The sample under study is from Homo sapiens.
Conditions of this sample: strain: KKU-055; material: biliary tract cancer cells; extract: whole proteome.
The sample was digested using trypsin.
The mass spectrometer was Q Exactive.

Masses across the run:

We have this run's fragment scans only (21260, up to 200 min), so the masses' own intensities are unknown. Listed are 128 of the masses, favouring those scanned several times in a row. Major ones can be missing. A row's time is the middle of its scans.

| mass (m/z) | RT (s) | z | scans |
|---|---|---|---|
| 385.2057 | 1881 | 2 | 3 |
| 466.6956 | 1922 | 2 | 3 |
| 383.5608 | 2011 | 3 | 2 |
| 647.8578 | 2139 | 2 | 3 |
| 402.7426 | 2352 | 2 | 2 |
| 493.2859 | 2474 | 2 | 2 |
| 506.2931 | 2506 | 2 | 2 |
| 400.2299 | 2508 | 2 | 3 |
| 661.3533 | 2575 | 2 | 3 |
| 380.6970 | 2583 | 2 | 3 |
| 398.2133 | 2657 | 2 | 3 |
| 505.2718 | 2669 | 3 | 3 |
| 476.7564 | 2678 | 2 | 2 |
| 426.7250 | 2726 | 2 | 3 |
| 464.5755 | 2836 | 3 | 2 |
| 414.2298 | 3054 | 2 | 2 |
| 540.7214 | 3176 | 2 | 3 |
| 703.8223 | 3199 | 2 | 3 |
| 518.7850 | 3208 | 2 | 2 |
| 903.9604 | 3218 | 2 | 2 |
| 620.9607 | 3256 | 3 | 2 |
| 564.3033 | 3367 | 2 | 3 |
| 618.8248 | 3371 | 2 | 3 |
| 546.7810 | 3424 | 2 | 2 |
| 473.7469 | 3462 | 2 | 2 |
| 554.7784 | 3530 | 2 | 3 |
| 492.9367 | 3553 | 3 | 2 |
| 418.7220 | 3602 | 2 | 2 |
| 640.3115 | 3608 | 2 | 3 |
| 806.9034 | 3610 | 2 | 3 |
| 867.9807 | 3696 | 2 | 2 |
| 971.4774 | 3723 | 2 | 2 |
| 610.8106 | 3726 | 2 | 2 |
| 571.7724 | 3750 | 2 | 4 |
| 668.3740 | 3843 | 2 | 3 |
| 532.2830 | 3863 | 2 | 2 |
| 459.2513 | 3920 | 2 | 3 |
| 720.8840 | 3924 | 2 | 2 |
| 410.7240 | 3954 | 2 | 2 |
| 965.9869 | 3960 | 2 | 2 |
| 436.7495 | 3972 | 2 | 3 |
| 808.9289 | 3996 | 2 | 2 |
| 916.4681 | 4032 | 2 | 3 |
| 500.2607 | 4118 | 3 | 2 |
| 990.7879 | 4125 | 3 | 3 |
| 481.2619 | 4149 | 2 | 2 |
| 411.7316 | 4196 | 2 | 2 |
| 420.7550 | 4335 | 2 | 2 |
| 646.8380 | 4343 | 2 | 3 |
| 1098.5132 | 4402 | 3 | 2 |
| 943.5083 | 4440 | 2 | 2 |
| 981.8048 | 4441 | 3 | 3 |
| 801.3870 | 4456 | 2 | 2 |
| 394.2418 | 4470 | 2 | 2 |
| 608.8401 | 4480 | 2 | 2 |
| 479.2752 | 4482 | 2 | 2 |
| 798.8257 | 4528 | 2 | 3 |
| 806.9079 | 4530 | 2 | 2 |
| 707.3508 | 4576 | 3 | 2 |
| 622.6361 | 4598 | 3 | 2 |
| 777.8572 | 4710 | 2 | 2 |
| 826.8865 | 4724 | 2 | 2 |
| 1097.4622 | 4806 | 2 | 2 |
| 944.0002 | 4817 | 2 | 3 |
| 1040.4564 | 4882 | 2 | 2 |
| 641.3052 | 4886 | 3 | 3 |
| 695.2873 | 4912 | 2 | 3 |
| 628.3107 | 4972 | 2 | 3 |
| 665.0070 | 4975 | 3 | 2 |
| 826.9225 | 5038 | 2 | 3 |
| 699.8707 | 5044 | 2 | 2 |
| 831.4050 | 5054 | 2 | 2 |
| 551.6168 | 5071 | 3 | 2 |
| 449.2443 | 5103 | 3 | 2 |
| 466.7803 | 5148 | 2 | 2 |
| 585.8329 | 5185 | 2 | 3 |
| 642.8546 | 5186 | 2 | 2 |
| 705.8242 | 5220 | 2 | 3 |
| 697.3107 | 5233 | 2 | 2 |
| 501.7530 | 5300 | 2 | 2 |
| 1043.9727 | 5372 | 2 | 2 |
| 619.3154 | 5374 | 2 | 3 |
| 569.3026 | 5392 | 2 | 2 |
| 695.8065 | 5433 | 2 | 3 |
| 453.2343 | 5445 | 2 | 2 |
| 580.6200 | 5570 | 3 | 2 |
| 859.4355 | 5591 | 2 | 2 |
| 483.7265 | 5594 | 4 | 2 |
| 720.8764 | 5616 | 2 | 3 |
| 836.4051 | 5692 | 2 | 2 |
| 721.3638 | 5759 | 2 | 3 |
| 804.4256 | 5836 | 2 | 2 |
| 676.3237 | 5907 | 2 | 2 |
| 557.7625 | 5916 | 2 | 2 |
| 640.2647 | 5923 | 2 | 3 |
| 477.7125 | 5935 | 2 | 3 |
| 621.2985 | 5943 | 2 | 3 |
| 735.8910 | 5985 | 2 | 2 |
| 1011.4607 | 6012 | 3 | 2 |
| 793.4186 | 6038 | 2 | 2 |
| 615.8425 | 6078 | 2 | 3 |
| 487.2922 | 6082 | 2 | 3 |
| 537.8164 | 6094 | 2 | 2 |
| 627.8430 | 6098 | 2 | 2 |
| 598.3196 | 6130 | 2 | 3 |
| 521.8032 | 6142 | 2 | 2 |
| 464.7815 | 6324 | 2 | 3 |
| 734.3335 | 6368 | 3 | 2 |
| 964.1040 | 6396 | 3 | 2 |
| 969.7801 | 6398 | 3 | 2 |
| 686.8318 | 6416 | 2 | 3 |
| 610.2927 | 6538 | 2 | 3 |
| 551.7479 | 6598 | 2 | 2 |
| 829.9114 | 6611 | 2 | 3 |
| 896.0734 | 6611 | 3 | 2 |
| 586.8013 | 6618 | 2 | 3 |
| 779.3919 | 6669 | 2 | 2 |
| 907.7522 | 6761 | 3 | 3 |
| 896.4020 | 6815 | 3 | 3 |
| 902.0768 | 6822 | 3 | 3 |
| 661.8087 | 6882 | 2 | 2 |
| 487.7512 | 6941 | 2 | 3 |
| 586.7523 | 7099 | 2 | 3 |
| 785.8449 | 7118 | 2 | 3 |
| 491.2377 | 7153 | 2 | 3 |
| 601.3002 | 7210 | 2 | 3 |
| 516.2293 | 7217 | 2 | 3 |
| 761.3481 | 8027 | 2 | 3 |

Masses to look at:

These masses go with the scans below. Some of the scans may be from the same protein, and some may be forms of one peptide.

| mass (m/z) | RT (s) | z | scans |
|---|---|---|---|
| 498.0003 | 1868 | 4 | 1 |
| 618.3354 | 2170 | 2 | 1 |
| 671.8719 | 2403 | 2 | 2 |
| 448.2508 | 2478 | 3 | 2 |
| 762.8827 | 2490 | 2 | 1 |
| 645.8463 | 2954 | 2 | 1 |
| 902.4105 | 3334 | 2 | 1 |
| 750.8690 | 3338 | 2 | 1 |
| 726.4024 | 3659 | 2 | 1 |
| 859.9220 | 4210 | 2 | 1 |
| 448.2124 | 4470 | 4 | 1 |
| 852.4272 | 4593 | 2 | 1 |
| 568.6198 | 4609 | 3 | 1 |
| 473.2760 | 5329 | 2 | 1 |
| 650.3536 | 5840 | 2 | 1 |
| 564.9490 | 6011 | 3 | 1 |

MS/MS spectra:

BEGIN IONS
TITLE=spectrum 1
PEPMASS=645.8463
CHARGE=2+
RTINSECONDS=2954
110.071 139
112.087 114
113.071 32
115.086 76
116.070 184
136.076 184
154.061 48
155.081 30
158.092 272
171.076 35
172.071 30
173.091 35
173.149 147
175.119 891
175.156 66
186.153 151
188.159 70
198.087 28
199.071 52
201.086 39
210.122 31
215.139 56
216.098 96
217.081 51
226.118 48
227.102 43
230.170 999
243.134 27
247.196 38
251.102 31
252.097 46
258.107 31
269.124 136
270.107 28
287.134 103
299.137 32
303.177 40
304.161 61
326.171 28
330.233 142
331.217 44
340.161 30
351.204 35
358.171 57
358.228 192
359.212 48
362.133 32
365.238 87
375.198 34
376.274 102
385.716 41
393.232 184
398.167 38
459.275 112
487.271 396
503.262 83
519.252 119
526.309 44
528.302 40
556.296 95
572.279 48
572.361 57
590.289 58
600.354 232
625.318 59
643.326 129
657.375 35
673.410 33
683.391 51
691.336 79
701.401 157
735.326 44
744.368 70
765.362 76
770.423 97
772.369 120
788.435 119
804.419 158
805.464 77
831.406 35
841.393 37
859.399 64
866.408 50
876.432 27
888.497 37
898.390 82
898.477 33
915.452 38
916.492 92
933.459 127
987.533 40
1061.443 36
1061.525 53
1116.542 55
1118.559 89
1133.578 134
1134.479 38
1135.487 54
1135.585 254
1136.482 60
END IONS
Assigned peaks: 112.087 (R-NH3 immonium), 158.092 (y1-NH3), 175.119 (y1), 230.170 (tag ion), 287.134 (y2-NH3), 304.161 (y2), 330.233 (a1), 358.171 (y3-NH3), 358.228 (b1), 375.198 (y3), 459.275 (a2), 487.271 (b2), 572.279 (y5-H2O), 572.361 (a3), 590.289 (y5), 600.354 (b3), 673.410 (a4), 683.391 (b4-H2O), 691.336 (y6), 701.401 (b4), 770.423 (b5-H2O), 788.435 (b5), 804.419 (y7), 888.497 (a6), 898.477 (b6-H2O), 915.452 (y8-H2O), 916.492 (b6), 933.459 (y8), 987.533 (b7)
Proposed peptides:
* (+229.16)-QELTSQAER	very strong, 99%

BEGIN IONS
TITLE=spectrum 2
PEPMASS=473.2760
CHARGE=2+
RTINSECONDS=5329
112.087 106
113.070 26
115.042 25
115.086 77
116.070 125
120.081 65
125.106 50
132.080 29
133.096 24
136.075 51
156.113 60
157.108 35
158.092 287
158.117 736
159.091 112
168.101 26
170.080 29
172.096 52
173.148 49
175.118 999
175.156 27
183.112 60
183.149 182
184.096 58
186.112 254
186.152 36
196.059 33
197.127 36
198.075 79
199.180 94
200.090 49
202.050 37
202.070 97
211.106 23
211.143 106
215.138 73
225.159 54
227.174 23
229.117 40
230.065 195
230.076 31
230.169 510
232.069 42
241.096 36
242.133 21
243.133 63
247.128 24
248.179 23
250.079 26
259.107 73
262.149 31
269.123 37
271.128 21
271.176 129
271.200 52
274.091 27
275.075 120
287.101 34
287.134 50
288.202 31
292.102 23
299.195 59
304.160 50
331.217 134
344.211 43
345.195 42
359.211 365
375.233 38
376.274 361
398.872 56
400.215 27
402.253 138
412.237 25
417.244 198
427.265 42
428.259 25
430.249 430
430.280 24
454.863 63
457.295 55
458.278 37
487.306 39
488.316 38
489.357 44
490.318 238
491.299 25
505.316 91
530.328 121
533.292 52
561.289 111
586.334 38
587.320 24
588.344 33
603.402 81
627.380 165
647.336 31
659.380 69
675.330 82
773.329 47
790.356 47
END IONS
Assigned peaks: none made
Proposed peptides: no confident match
Seems to contain ions of: (+229.16)-EAMNDPLLER [z=3] - 175.118 (y1), 304.160 (y2), 417.244 (y3), 430.249 (b2), 530.328 (y4), 561.289 (b3), 627.380 (y5), 675.330 (b4), 790.356 (b5)

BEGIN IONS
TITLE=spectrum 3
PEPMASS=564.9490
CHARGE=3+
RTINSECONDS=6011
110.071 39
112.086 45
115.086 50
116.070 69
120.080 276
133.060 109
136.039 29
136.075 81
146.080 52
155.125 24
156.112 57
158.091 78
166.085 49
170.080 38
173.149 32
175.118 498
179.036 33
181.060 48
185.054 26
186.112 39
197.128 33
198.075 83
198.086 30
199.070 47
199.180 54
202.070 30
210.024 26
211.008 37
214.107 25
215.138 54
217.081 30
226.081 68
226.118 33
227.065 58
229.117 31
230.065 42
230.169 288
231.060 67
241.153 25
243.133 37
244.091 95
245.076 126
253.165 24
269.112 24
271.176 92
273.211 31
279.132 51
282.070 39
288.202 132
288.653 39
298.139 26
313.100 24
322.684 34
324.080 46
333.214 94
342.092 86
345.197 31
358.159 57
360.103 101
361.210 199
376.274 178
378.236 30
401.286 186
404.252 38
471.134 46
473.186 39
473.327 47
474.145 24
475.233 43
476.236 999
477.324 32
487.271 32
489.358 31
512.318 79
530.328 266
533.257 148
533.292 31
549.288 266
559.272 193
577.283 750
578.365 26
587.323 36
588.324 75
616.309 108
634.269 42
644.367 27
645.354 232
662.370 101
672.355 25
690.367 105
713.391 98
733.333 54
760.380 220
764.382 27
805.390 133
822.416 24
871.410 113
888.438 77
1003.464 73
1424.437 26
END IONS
Assigned peaks: 112.086 (R-NH3 immonium), 158.091 (y1-NH3), 175.118 (y1), 197.128 (TI-H2O internal), 199.070 (DT-H2O internal), 215.138 (TI internal), 217.081 (DT internal), 227.065 (DE-H2O internal), 229.117 (ID internal), 230.169 (tag ion), 231.060 (DD internal), 243.133 (EL internal), 244.091 (DQ internal), 245.076 (DE internal), 271.176 (y2-NH3), 288.202 (y2), 333.214 (a1), 342.092 (DDE-H2O internal), 358.159 (DEL internal), 360.103 (DDE internal), 361.210 (b1), 401.286 (y3), 473.186 (DDEL internal), 474.145 (DQDD internal), 476.236 (b2), 512.318 (y4-H2O), 530.328 (y4), 549.288 (a3), 559.272 (precursor-NH3+++), 577.283 (b3), 645.354 (y5), 662.370 (a4), 672.355 (b4-H2O), 690.367 (b4), 760.380 (y6), 805.390 (b5), 871.410 (y7-NH3), 888.438 (y7), 1003.464 (y8)
Proposed peptides:
* (+229.16)-MDTIDQDDELIR	very strong, 99%

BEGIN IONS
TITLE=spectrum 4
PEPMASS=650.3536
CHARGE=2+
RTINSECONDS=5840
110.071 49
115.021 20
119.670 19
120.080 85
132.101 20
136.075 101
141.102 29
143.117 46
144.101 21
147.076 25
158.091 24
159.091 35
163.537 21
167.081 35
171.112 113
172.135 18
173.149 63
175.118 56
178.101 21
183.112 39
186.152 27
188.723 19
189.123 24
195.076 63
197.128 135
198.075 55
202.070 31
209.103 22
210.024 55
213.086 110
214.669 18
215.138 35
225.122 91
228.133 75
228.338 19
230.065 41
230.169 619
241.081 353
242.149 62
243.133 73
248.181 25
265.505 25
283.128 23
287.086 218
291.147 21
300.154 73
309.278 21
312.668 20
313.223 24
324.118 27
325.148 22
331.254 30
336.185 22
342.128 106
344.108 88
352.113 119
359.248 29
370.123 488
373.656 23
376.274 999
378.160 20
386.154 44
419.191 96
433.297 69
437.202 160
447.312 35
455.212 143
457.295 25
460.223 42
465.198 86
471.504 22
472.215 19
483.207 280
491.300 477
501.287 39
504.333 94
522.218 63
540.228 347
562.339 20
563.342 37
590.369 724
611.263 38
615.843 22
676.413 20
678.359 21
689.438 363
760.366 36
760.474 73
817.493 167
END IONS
Assigned peaks: none made
Proposed peptides: no peptide assigned

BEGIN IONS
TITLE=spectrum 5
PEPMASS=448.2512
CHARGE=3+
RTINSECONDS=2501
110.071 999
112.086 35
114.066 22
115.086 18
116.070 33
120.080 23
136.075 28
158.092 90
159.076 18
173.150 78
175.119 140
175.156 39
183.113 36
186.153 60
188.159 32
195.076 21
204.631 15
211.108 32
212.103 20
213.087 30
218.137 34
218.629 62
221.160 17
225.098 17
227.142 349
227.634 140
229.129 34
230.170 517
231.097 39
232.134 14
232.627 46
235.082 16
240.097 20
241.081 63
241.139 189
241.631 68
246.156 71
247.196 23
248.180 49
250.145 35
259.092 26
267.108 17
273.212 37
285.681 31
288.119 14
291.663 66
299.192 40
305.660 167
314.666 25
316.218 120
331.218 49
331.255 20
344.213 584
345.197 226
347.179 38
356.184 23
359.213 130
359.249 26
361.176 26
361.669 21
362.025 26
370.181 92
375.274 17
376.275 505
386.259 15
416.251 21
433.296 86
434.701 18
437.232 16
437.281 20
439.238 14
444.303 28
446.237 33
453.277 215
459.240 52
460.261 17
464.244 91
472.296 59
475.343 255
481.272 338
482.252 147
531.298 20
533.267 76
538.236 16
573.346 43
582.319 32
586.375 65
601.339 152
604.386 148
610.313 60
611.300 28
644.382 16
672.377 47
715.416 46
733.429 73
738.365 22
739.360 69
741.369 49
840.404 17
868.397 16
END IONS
Assigned peaks: 110.071 (H immonium), 230.170 (tag ion), 231.097 (EE-CO internal), 232.134 (b2-H2O++), 232.627 (b2-NH3++), 241.081 (EE-H2O internal), 241.139 (b2++), 259.092 (EE internal), 267.108 (HE internal), 305.660 (b3++), 316.218 (a1), 344.213 (b1), 359.249 (y1-NH3), 361.176 (b4-H2O++), 361.669 (b4-NH3++), 370.181 (b4++), 376.275 (y1), 434.701 (b5++), 453.277 (a2), 464.244 (b2-NH3), 475.343 (y2), 481.272 (b2), 582.319 (a3), 586.375 (y3-H2O), 604.386 (y3), 610.313 (b3), 715.416 (y4-H2O), 733.429 (y4), 739.360 (b4), 840.404 (a5), 868.397 (b5)
Proposed peptides:
* (+229.16)-NHEEEVK(+229.16)	very strong, 99%

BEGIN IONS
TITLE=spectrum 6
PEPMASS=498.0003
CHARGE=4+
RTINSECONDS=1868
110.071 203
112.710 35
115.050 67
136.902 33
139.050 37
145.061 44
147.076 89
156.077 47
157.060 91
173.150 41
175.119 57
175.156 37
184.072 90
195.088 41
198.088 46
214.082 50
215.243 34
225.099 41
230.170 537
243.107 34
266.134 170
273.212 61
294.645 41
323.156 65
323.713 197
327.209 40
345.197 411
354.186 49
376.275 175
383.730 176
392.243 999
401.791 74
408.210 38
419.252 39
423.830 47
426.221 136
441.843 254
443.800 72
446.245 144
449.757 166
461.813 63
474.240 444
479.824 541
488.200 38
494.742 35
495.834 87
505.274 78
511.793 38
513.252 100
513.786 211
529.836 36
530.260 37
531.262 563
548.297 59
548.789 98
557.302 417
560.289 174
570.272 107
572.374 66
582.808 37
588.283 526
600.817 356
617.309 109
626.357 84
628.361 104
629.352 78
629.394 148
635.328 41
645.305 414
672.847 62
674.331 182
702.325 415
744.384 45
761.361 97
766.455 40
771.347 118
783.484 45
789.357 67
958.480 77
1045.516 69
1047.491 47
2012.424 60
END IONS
Assigned peaks: 110.071 (H immonium), 115.050 (GG internal), 145.061 (GS internal), 195.088 (HG internal), 230.170 (tag ion), 323.713 (y4++), 345.197 (b1), 376.275 (y1), 383.730 (y5-NH3++), 392.243 (y5++), 408.210 (HGGR internal), 446.245 (a2), 449.757 (y6++), 474.240 (b2), 505.274 (y7-NH3++), 513.252 (b3-H2O), 513.786 (y7++), 531.262 (b3), 548.297 (y8-H2O++), 548.789 (y8-NH3++), 557.302 (y8++), 560.289 (a4), 570.272 (b4-H2O), 572.374 (y3-NH3), 588.283 (b4), 600.817 (y9++), 617.309 (a5), 629.394 (y4-NH3), 635.328 (y10-H2O++), 645.305 (b5), 672.847 (y11++), 674.331 (a6), 702.325 (b6), 761.361 (a7), 766.455 (y5-NH3), 771.347 (b7-H2O), 783.484 (y5), 789.357 (b7)
Proposed peptides:
* (+229.16)-DEGGGGSSSQDHGGRK(+229.16)	very strong, 99%

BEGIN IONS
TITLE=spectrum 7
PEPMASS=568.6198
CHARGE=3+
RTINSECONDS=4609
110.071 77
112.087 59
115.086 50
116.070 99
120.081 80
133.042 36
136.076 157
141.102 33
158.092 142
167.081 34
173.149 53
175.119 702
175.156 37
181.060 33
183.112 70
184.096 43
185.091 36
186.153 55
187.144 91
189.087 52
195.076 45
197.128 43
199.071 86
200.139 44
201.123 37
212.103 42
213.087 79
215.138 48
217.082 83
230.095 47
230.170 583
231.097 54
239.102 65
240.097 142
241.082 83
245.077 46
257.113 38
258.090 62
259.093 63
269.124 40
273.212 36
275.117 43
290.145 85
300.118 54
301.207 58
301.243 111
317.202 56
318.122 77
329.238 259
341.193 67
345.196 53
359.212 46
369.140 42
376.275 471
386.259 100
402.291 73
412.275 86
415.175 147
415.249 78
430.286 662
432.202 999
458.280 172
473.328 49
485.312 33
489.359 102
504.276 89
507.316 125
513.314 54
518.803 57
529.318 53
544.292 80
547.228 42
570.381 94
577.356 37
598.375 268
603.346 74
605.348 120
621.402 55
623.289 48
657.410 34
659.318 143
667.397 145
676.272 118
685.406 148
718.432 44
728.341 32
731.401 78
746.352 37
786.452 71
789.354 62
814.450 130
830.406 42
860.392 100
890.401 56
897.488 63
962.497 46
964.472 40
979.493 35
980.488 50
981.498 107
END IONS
Assigned peaks: 112.087 (R-NH3 immonium), 133.042 (C(cam) immonium), 158.092 (y1-NH3), 175.119 (y1), 185.091 (DP-CO internal), 187.144 (TL-CO internal), 189.087 (SE-CO internal), 197.128 (TL-H2O internal), 199.071 (SE-H2O internal), 213.087 (DP internal), 215.138 (TL internal), 217.082 (SE internal), 230.095 (PC(+57.02)-CO internal), 230.170 (tag ion), 231.097 (ET internal), 245.077 (ED internal), 258.090 (PC(+57.02) internal), 301.243 (a1), 318.122 (y2-NH3), 329.238 (b1), 402.291 (a2), 412.275 (b2-H2O), 415.175 (y3-NH3), 430.286 (b2), 432.202 (y3), 547.228 (y4), 570.381 (a4), 598.375 (b4), 657.410 (a5), 667.397 (b5-H2O), 676.272 (y5), 685.406 (b5), 786.452 (a6), 789.354 (y6), 814.450 (b6), 890.401 (y7), 897.488 (b7-H2O)
Proposed peptides:
* (+229.16)-VTPASETLEDPC(+57.02)R	very strong, 99%

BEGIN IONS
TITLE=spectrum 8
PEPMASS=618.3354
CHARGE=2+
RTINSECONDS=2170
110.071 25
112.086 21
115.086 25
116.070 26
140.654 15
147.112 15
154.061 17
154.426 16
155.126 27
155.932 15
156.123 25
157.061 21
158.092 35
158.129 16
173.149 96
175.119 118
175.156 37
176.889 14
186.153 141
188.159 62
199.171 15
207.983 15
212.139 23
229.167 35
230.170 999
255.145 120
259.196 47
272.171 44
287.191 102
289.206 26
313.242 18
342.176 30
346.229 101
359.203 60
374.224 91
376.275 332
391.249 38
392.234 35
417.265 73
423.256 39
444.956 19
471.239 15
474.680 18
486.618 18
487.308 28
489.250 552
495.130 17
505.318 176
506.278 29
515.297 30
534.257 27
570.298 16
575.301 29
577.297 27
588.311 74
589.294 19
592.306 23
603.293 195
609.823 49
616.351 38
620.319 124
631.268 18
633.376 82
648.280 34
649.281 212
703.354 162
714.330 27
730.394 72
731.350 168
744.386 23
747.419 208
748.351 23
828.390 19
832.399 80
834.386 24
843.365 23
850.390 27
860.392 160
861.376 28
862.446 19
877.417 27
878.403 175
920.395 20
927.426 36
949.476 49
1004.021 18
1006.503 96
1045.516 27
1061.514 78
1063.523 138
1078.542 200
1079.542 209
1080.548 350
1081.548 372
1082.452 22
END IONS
Assigned peaks: 230.170 (tag ion), 259.196 (a1), 287.191 (b1), 346.229 (a2), 374.224 (b2), 376.275 (y1), 471.239 (b3-H2O), 487.308 (y2-H2O), 489.250 (b3), 505.318 (y2), 575.301 (a4), 603.293 (b4), 609.823 (precursor-NH3++), 616.351 (y3-NH3), 633.376 (y3), 703.354 (a5), 714.330 (b5-NH3), 730.394 (y4-NH3), 731.350 (b5), 747.419 (y4), 832.399 (a6), 843.365 (b6-NH3), 860.392 (b6), 862.446 (y5), 949.476 (y6)
Proposed peptides:
* (+229.16)-GSDNQEK(+229.16)	very strong, 99%

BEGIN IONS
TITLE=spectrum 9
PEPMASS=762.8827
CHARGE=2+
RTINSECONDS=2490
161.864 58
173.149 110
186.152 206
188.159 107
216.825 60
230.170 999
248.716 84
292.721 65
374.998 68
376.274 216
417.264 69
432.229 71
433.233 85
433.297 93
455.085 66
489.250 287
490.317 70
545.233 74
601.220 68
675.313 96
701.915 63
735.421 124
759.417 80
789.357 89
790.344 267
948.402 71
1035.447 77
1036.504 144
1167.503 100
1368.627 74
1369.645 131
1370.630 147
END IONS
Assigned peaks: 230.170 (tag ion), 376.274 (y1), 433.297 (y2), 489.250 (b3), 490.317 (y3), 675.313 (b5), 735.421 (y6), 790.344 (b6), 948.402 (b8), 1035.447 (b9), 1036.504 (y9)
Proposed peptides:
* (+229.16)-GSDGEDSASGGK(+229.16)	very strong, 99%

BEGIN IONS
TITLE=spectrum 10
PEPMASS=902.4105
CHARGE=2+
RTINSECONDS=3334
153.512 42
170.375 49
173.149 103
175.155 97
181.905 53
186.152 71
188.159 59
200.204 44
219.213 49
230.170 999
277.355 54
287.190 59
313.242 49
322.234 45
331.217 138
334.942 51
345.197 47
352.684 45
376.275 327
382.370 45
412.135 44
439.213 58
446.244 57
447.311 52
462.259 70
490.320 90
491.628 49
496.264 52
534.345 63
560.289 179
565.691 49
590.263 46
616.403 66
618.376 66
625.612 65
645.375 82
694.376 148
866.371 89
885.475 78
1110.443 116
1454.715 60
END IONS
Assigned peaks: 230.170 (tag ion), 331.217 (b1), 376.275 (y1), 447.311 (y2), 462.259 (b2), 534.345 (y3), 694.376 (y4), 866.371 (b6), 1110.443 (b8)
Proposed peptides:
* (+229.16)-TMSSDDEDC(+57.02)SAK(+229.16)	very strong, 99%

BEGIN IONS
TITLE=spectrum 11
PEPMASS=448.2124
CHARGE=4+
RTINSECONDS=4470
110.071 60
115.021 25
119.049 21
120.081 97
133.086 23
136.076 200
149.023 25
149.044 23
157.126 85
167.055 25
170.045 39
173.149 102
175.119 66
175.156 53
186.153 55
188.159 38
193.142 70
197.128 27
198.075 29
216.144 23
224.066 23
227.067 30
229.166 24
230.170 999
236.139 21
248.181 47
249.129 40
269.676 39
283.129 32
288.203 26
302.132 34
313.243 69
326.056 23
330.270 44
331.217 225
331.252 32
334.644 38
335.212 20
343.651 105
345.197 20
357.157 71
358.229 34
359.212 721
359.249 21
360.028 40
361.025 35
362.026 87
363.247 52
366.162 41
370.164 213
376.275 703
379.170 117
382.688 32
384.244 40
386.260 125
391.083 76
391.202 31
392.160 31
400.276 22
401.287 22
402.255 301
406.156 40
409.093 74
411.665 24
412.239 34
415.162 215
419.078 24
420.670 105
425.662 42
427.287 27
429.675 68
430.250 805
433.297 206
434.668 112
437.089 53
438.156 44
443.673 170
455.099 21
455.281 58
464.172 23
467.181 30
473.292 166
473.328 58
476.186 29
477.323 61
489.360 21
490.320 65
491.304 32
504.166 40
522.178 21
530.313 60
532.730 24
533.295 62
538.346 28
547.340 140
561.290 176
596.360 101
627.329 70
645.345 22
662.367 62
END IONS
Assigned peaks: none made
Proposed peptides: none found

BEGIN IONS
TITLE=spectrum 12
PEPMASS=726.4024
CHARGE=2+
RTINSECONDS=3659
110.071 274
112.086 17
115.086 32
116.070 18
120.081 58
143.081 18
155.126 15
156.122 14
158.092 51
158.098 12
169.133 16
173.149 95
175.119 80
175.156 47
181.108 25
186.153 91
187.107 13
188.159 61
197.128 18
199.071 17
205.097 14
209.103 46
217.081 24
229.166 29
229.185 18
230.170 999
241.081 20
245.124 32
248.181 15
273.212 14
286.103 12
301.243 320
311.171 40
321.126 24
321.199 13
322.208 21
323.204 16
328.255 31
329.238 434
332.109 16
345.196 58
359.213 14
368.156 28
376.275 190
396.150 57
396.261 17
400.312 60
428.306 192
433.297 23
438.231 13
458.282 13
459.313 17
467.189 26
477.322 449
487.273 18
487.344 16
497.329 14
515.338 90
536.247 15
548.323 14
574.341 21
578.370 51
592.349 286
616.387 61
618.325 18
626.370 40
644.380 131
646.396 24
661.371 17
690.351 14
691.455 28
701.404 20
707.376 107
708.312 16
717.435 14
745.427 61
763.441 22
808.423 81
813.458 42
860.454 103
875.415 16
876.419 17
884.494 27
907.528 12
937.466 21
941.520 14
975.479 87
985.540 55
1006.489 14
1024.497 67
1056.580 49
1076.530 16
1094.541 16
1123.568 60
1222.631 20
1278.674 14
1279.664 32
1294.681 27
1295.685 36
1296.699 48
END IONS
Assigned peaks: 187.107 (VS internal), 199.071 (SE-H2O internal), 217.081 (SE internal), 230.170 (tag ion), 301.243 (a1), 329.238 (b1), 332.109 (TN(+0.98)D internal), 376.275 (y1), 400.312 (a2), 428.306 (b2), 459.313 (y2-H2O), 477.322 (y2), 487.344 (a3), 497.329 (b3-H2O), 515.338 (b3), 574.341 (y3-H2O), 592.349 (y3), 616.387 (a4), 626.370 (b4-H2O), 644.380 (b4), 690.351 (y4-NH3), 707.376 (y4), 717.435 (a5), 745.427 (b5), 808.423 (y5), 860.454 (b6), 937.466 (y6), 975.479 (b7), 1006.489 (y7-H2O), 1024.497 (y7), 1076.530 (b8), 1123.568 (y8)
Proposed peptides:
* (+229.16)-VVSETN(+0.98)DTK(+229.16)	very strong, 99%

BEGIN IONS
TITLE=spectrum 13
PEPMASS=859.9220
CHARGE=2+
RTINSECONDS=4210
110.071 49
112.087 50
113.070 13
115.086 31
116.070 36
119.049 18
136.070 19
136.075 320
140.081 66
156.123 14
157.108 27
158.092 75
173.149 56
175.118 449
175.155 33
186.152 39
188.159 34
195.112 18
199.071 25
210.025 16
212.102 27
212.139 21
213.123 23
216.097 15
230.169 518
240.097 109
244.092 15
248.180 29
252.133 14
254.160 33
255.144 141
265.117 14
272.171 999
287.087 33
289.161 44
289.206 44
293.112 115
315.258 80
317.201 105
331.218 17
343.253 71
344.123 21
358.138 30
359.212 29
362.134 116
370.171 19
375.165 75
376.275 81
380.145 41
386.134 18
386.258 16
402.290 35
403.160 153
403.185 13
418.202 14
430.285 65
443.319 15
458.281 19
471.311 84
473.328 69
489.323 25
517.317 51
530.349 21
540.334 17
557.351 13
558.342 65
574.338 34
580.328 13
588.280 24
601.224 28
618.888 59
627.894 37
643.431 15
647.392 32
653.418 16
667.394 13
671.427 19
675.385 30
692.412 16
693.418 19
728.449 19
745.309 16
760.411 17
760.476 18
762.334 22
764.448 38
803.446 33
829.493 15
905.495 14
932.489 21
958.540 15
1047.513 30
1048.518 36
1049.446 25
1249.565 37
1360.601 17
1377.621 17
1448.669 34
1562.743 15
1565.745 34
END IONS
Assigned peaks: 112.087 (R-NH3 immonium), 157.108 (y1-H2O), 158.092 (y1-NH3), 175.118 (y1), 230.169 (tag ion), 254.160 (y2-H2O), 255.144 (y2-NH3), 272.171 (y2), 289.206 (a1), 317.201 (b1), 370.171 (y3-NH3), 402.290 (a2), 430.285 (b2), 489.323 (a3), 517.317 (b3), 574.338 (b4), 647.392 (a5), 675.385 (b5), 803.446 (b6), 932.489 (b7), 1047.513 (b8), 1048.518 (b8 13C)
Proposed peptides:
* (+229.16)-SLSGTQEDGLDDPR	very strong, 99%

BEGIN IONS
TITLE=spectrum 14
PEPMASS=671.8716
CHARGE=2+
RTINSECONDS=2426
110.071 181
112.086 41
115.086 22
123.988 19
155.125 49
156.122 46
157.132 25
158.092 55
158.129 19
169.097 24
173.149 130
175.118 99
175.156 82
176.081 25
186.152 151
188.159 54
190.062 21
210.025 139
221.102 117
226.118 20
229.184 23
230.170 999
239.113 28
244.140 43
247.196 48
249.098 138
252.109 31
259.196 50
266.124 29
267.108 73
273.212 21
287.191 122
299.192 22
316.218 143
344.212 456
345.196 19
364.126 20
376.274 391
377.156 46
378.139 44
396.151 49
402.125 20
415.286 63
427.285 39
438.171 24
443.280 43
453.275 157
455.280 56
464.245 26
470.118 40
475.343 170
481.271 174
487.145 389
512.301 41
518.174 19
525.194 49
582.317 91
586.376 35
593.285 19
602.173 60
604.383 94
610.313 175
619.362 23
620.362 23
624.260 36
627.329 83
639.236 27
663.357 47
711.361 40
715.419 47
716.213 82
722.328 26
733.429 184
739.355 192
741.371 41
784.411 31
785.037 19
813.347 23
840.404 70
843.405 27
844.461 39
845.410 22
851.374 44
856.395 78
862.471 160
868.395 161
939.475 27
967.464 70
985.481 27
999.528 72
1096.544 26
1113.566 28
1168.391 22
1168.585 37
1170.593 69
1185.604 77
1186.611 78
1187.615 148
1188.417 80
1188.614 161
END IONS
Same neutral mass as scan 5, in a different charge state. The peaks in common include scan 5's b2, b3, b4, b5, y1, y2, y3 and y4.
Assigned peaks: 110.071 (H immonium), 230.170 (tag ion), 316.218 (a1), 344.212 (b1), 376.274 (y1), 378.139 (HEE-H2O internal), 396.151 (HEE internal), 453.275 (a2), 464.245 (b2-NH3), 475.343 (y2), 481.271 (b2), 525.194 (HEEE internal), 582.317 (a3), 586.376 (y3-H2O), 593.285 (b3-NH3), 604.383 (y3), 610.313 (b3), 663.357 (precursor-NH3++), 711.361 (a4), 715.419 (y4-H2O), 722.328 (b4-NH3), 733.429 (y4), 739.355 (b4), 840.404 (a5), 844.461 (y5-H2O), 851.374 (b5-NH3), 862.471 (y5), 868.395 (b5), 939.475 (a6), 967.464 (b6), 999.528 (y6)
Proposed peptides:
* (+229.16)-NHEEEVK(+229.16)	very strong, 99%

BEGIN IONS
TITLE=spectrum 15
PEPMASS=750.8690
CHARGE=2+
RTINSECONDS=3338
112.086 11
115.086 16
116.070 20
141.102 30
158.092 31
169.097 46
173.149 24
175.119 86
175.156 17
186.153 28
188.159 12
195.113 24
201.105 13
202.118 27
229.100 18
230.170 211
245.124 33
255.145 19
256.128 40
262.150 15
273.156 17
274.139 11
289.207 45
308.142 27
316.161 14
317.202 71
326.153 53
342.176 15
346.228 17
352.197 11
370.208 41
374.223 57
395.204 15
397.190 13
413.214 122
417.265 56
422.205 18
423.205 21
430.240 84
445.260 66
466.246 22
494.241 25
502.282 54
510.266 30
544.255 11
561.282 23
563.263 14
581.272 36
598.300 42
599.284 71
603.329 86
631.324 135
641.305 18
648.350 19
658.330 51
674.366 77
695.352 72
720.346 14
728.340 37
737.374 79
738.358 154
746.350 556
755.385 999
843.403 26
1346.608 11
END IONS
Assigned peaks: 112.086 (R-NH3 immonium), 141.102 (PA-CO internal), 158.092 (y1-NH3), 169.097 (PA internal), 175.119 (y1), 195.113 (PP internal), 201.105 (PM-CO internal), 229.100 (PM internal), 230.170 (tag ion), 245.124 (y2-NH3), 256.128 (PAS internal), 262.150 (y2), 289.207 (a1), 316.161 (y3-NH3), 317.202 (b1), 326.153 (PPM internal), 346.228 (a2), 374.223 (b2), 397.190 (PMPA internal), 413.214 (y4-NH3), 417.265 (a3), 423.205 (PPMP internal), 430.240 (y4), 445.260 (b3), 494.241 (PPMPA internal), 502.282 (b4), 544.255 (y5-NH3), 561.282 (y5), 581.272 (PPMPAS internal), 603.329 (a5), 631.324 (b5), 641.305 (y6-NH3), 658.330 (y6), 728.340 (b6-H2O), 737.374 (y7-H2O), 738.358 (y7-NH3), 746.350 (b6), 755.385 (y7), 843.403 (b7)
Proposed peptides:
* (+229.16)-SGAGEDPPMPASR	very strong, 99%

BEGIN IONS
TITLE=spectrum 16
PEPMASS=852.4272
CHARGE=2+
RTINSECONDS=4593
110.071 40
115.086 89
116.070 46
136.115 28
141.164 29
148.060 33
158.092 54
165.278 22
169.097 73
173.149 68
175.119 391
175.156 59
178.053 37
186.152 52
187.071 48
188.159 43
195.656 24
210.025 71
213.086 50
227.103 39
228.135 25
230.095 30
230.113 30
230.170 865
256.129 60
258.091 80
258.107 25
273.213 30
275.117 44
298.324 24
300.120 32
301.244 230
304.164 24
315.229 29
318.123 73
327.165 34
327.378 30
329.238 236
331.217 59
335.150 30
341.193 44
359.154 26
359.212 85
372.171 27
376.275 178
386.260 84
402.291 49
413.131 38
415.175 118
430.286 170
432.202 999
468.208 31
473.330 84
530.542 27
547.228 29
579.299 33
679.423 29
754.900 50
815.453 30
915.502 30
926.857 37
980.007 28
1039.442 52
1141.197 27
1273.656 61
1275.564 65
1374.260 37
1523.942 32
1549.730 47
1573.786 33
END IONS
The same neutral mass as scan 7, in a different charge state and at about the same time. Shared peaks include scan 7's b1, b2, y1, y3 and y4.
Assigned peaks: 158.092 (y1-NH3), 169.097 (PA internal), 175.119 (y1), 213.086 (DP internal), 230.095 (PC(+57.02)-CO internal), 230.170 (tag ion), 256.129 (PAS internal), 258.091 (PC(+57.02) internal), 301.244 (a1), 318.123 (y2-NH3), 329.238 (b1), 335.150 (y2), 402.291 (a2), 415.175 (y3-NH3), 430.286 (b2), 432.202 (y3), 547.228 (y4), 915.502 (b7)
Proposed peptides:
* (+229.16)-VTPASETLEDPC(+57.02)R	very strong, 99%

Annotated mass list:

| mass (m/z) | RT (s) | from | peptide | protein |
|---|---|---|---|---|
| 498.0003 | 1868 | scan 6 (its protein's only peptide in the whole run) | (+229.16)-DEGGGGSSSQDHGGRK(+229.16) | GPATCH8 (rests on one peptide) |
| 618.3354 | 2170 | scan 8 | (+229.16)-GSDNQEK(+229.16) | POLR3F |
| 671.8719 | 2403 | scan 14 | (+229.16)-NHEEEVK(+229.16) | KRT18 (or a close relative) |
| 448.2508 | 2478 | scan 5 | (+229.16)-NHEEEVK(+229.16) | KRT18 (or a close relative) |
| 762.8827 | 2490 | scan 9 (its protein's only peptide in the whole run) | (+229.16)-GSDGEDSASGGK(+229.16) | ESPL1 (rests on one peptide) |
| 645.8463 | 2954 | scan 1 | (+229.16)-QELTSQAER | NUMA1 |
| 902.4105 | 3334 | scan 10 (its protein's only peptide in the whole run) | (+229.16)-TMSSDDEDC(+57.02)SAK(+229.16) | INTS10 (rests on one peptide) |
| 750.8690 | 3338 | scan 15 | (+229.16)-SGAGEDPPMPASR | TACC3 |
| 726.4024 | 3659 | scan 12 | (+229.16)-VVSETN(+0.98)DTK(+229.16) | KRT18 (or a close relative) |
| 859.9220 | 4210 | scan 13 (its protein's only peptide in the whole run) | (+229.16)-SLSGTQEDGLDDPR | LRPAP1 (rests on one peptide) |
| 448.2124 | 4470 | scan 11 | unknown | - |
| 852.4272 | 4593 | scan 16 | (+229.16)-VTPASETLEDPC(+57.02)R | TACC3 |
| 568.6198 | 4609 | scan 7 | (+229.16)-VTPASETLEDPC(+57.02)R | TACC3 |
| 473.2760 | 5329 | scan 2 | unknown | - |
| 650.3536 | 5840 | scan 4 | unknown | - |
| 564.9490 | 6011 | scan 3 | (+229.16)-MDTIDQDDELIR | USP9X |

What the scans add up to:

- Scans 5, 12 and 14: 2 peptides of Keratin, type I cytoskeletal 18 (KRT18, P05783). These scans cover residues 216-222 and 418-426 of its 430 residues.
- Scans 7, 15 and 16: 2 peptides of Transforming acidic coiled-coil-containing protein 3 (TACC3, Q9Y6A5). These scans cover residues 195-207 and 388-400 of its 838 residues.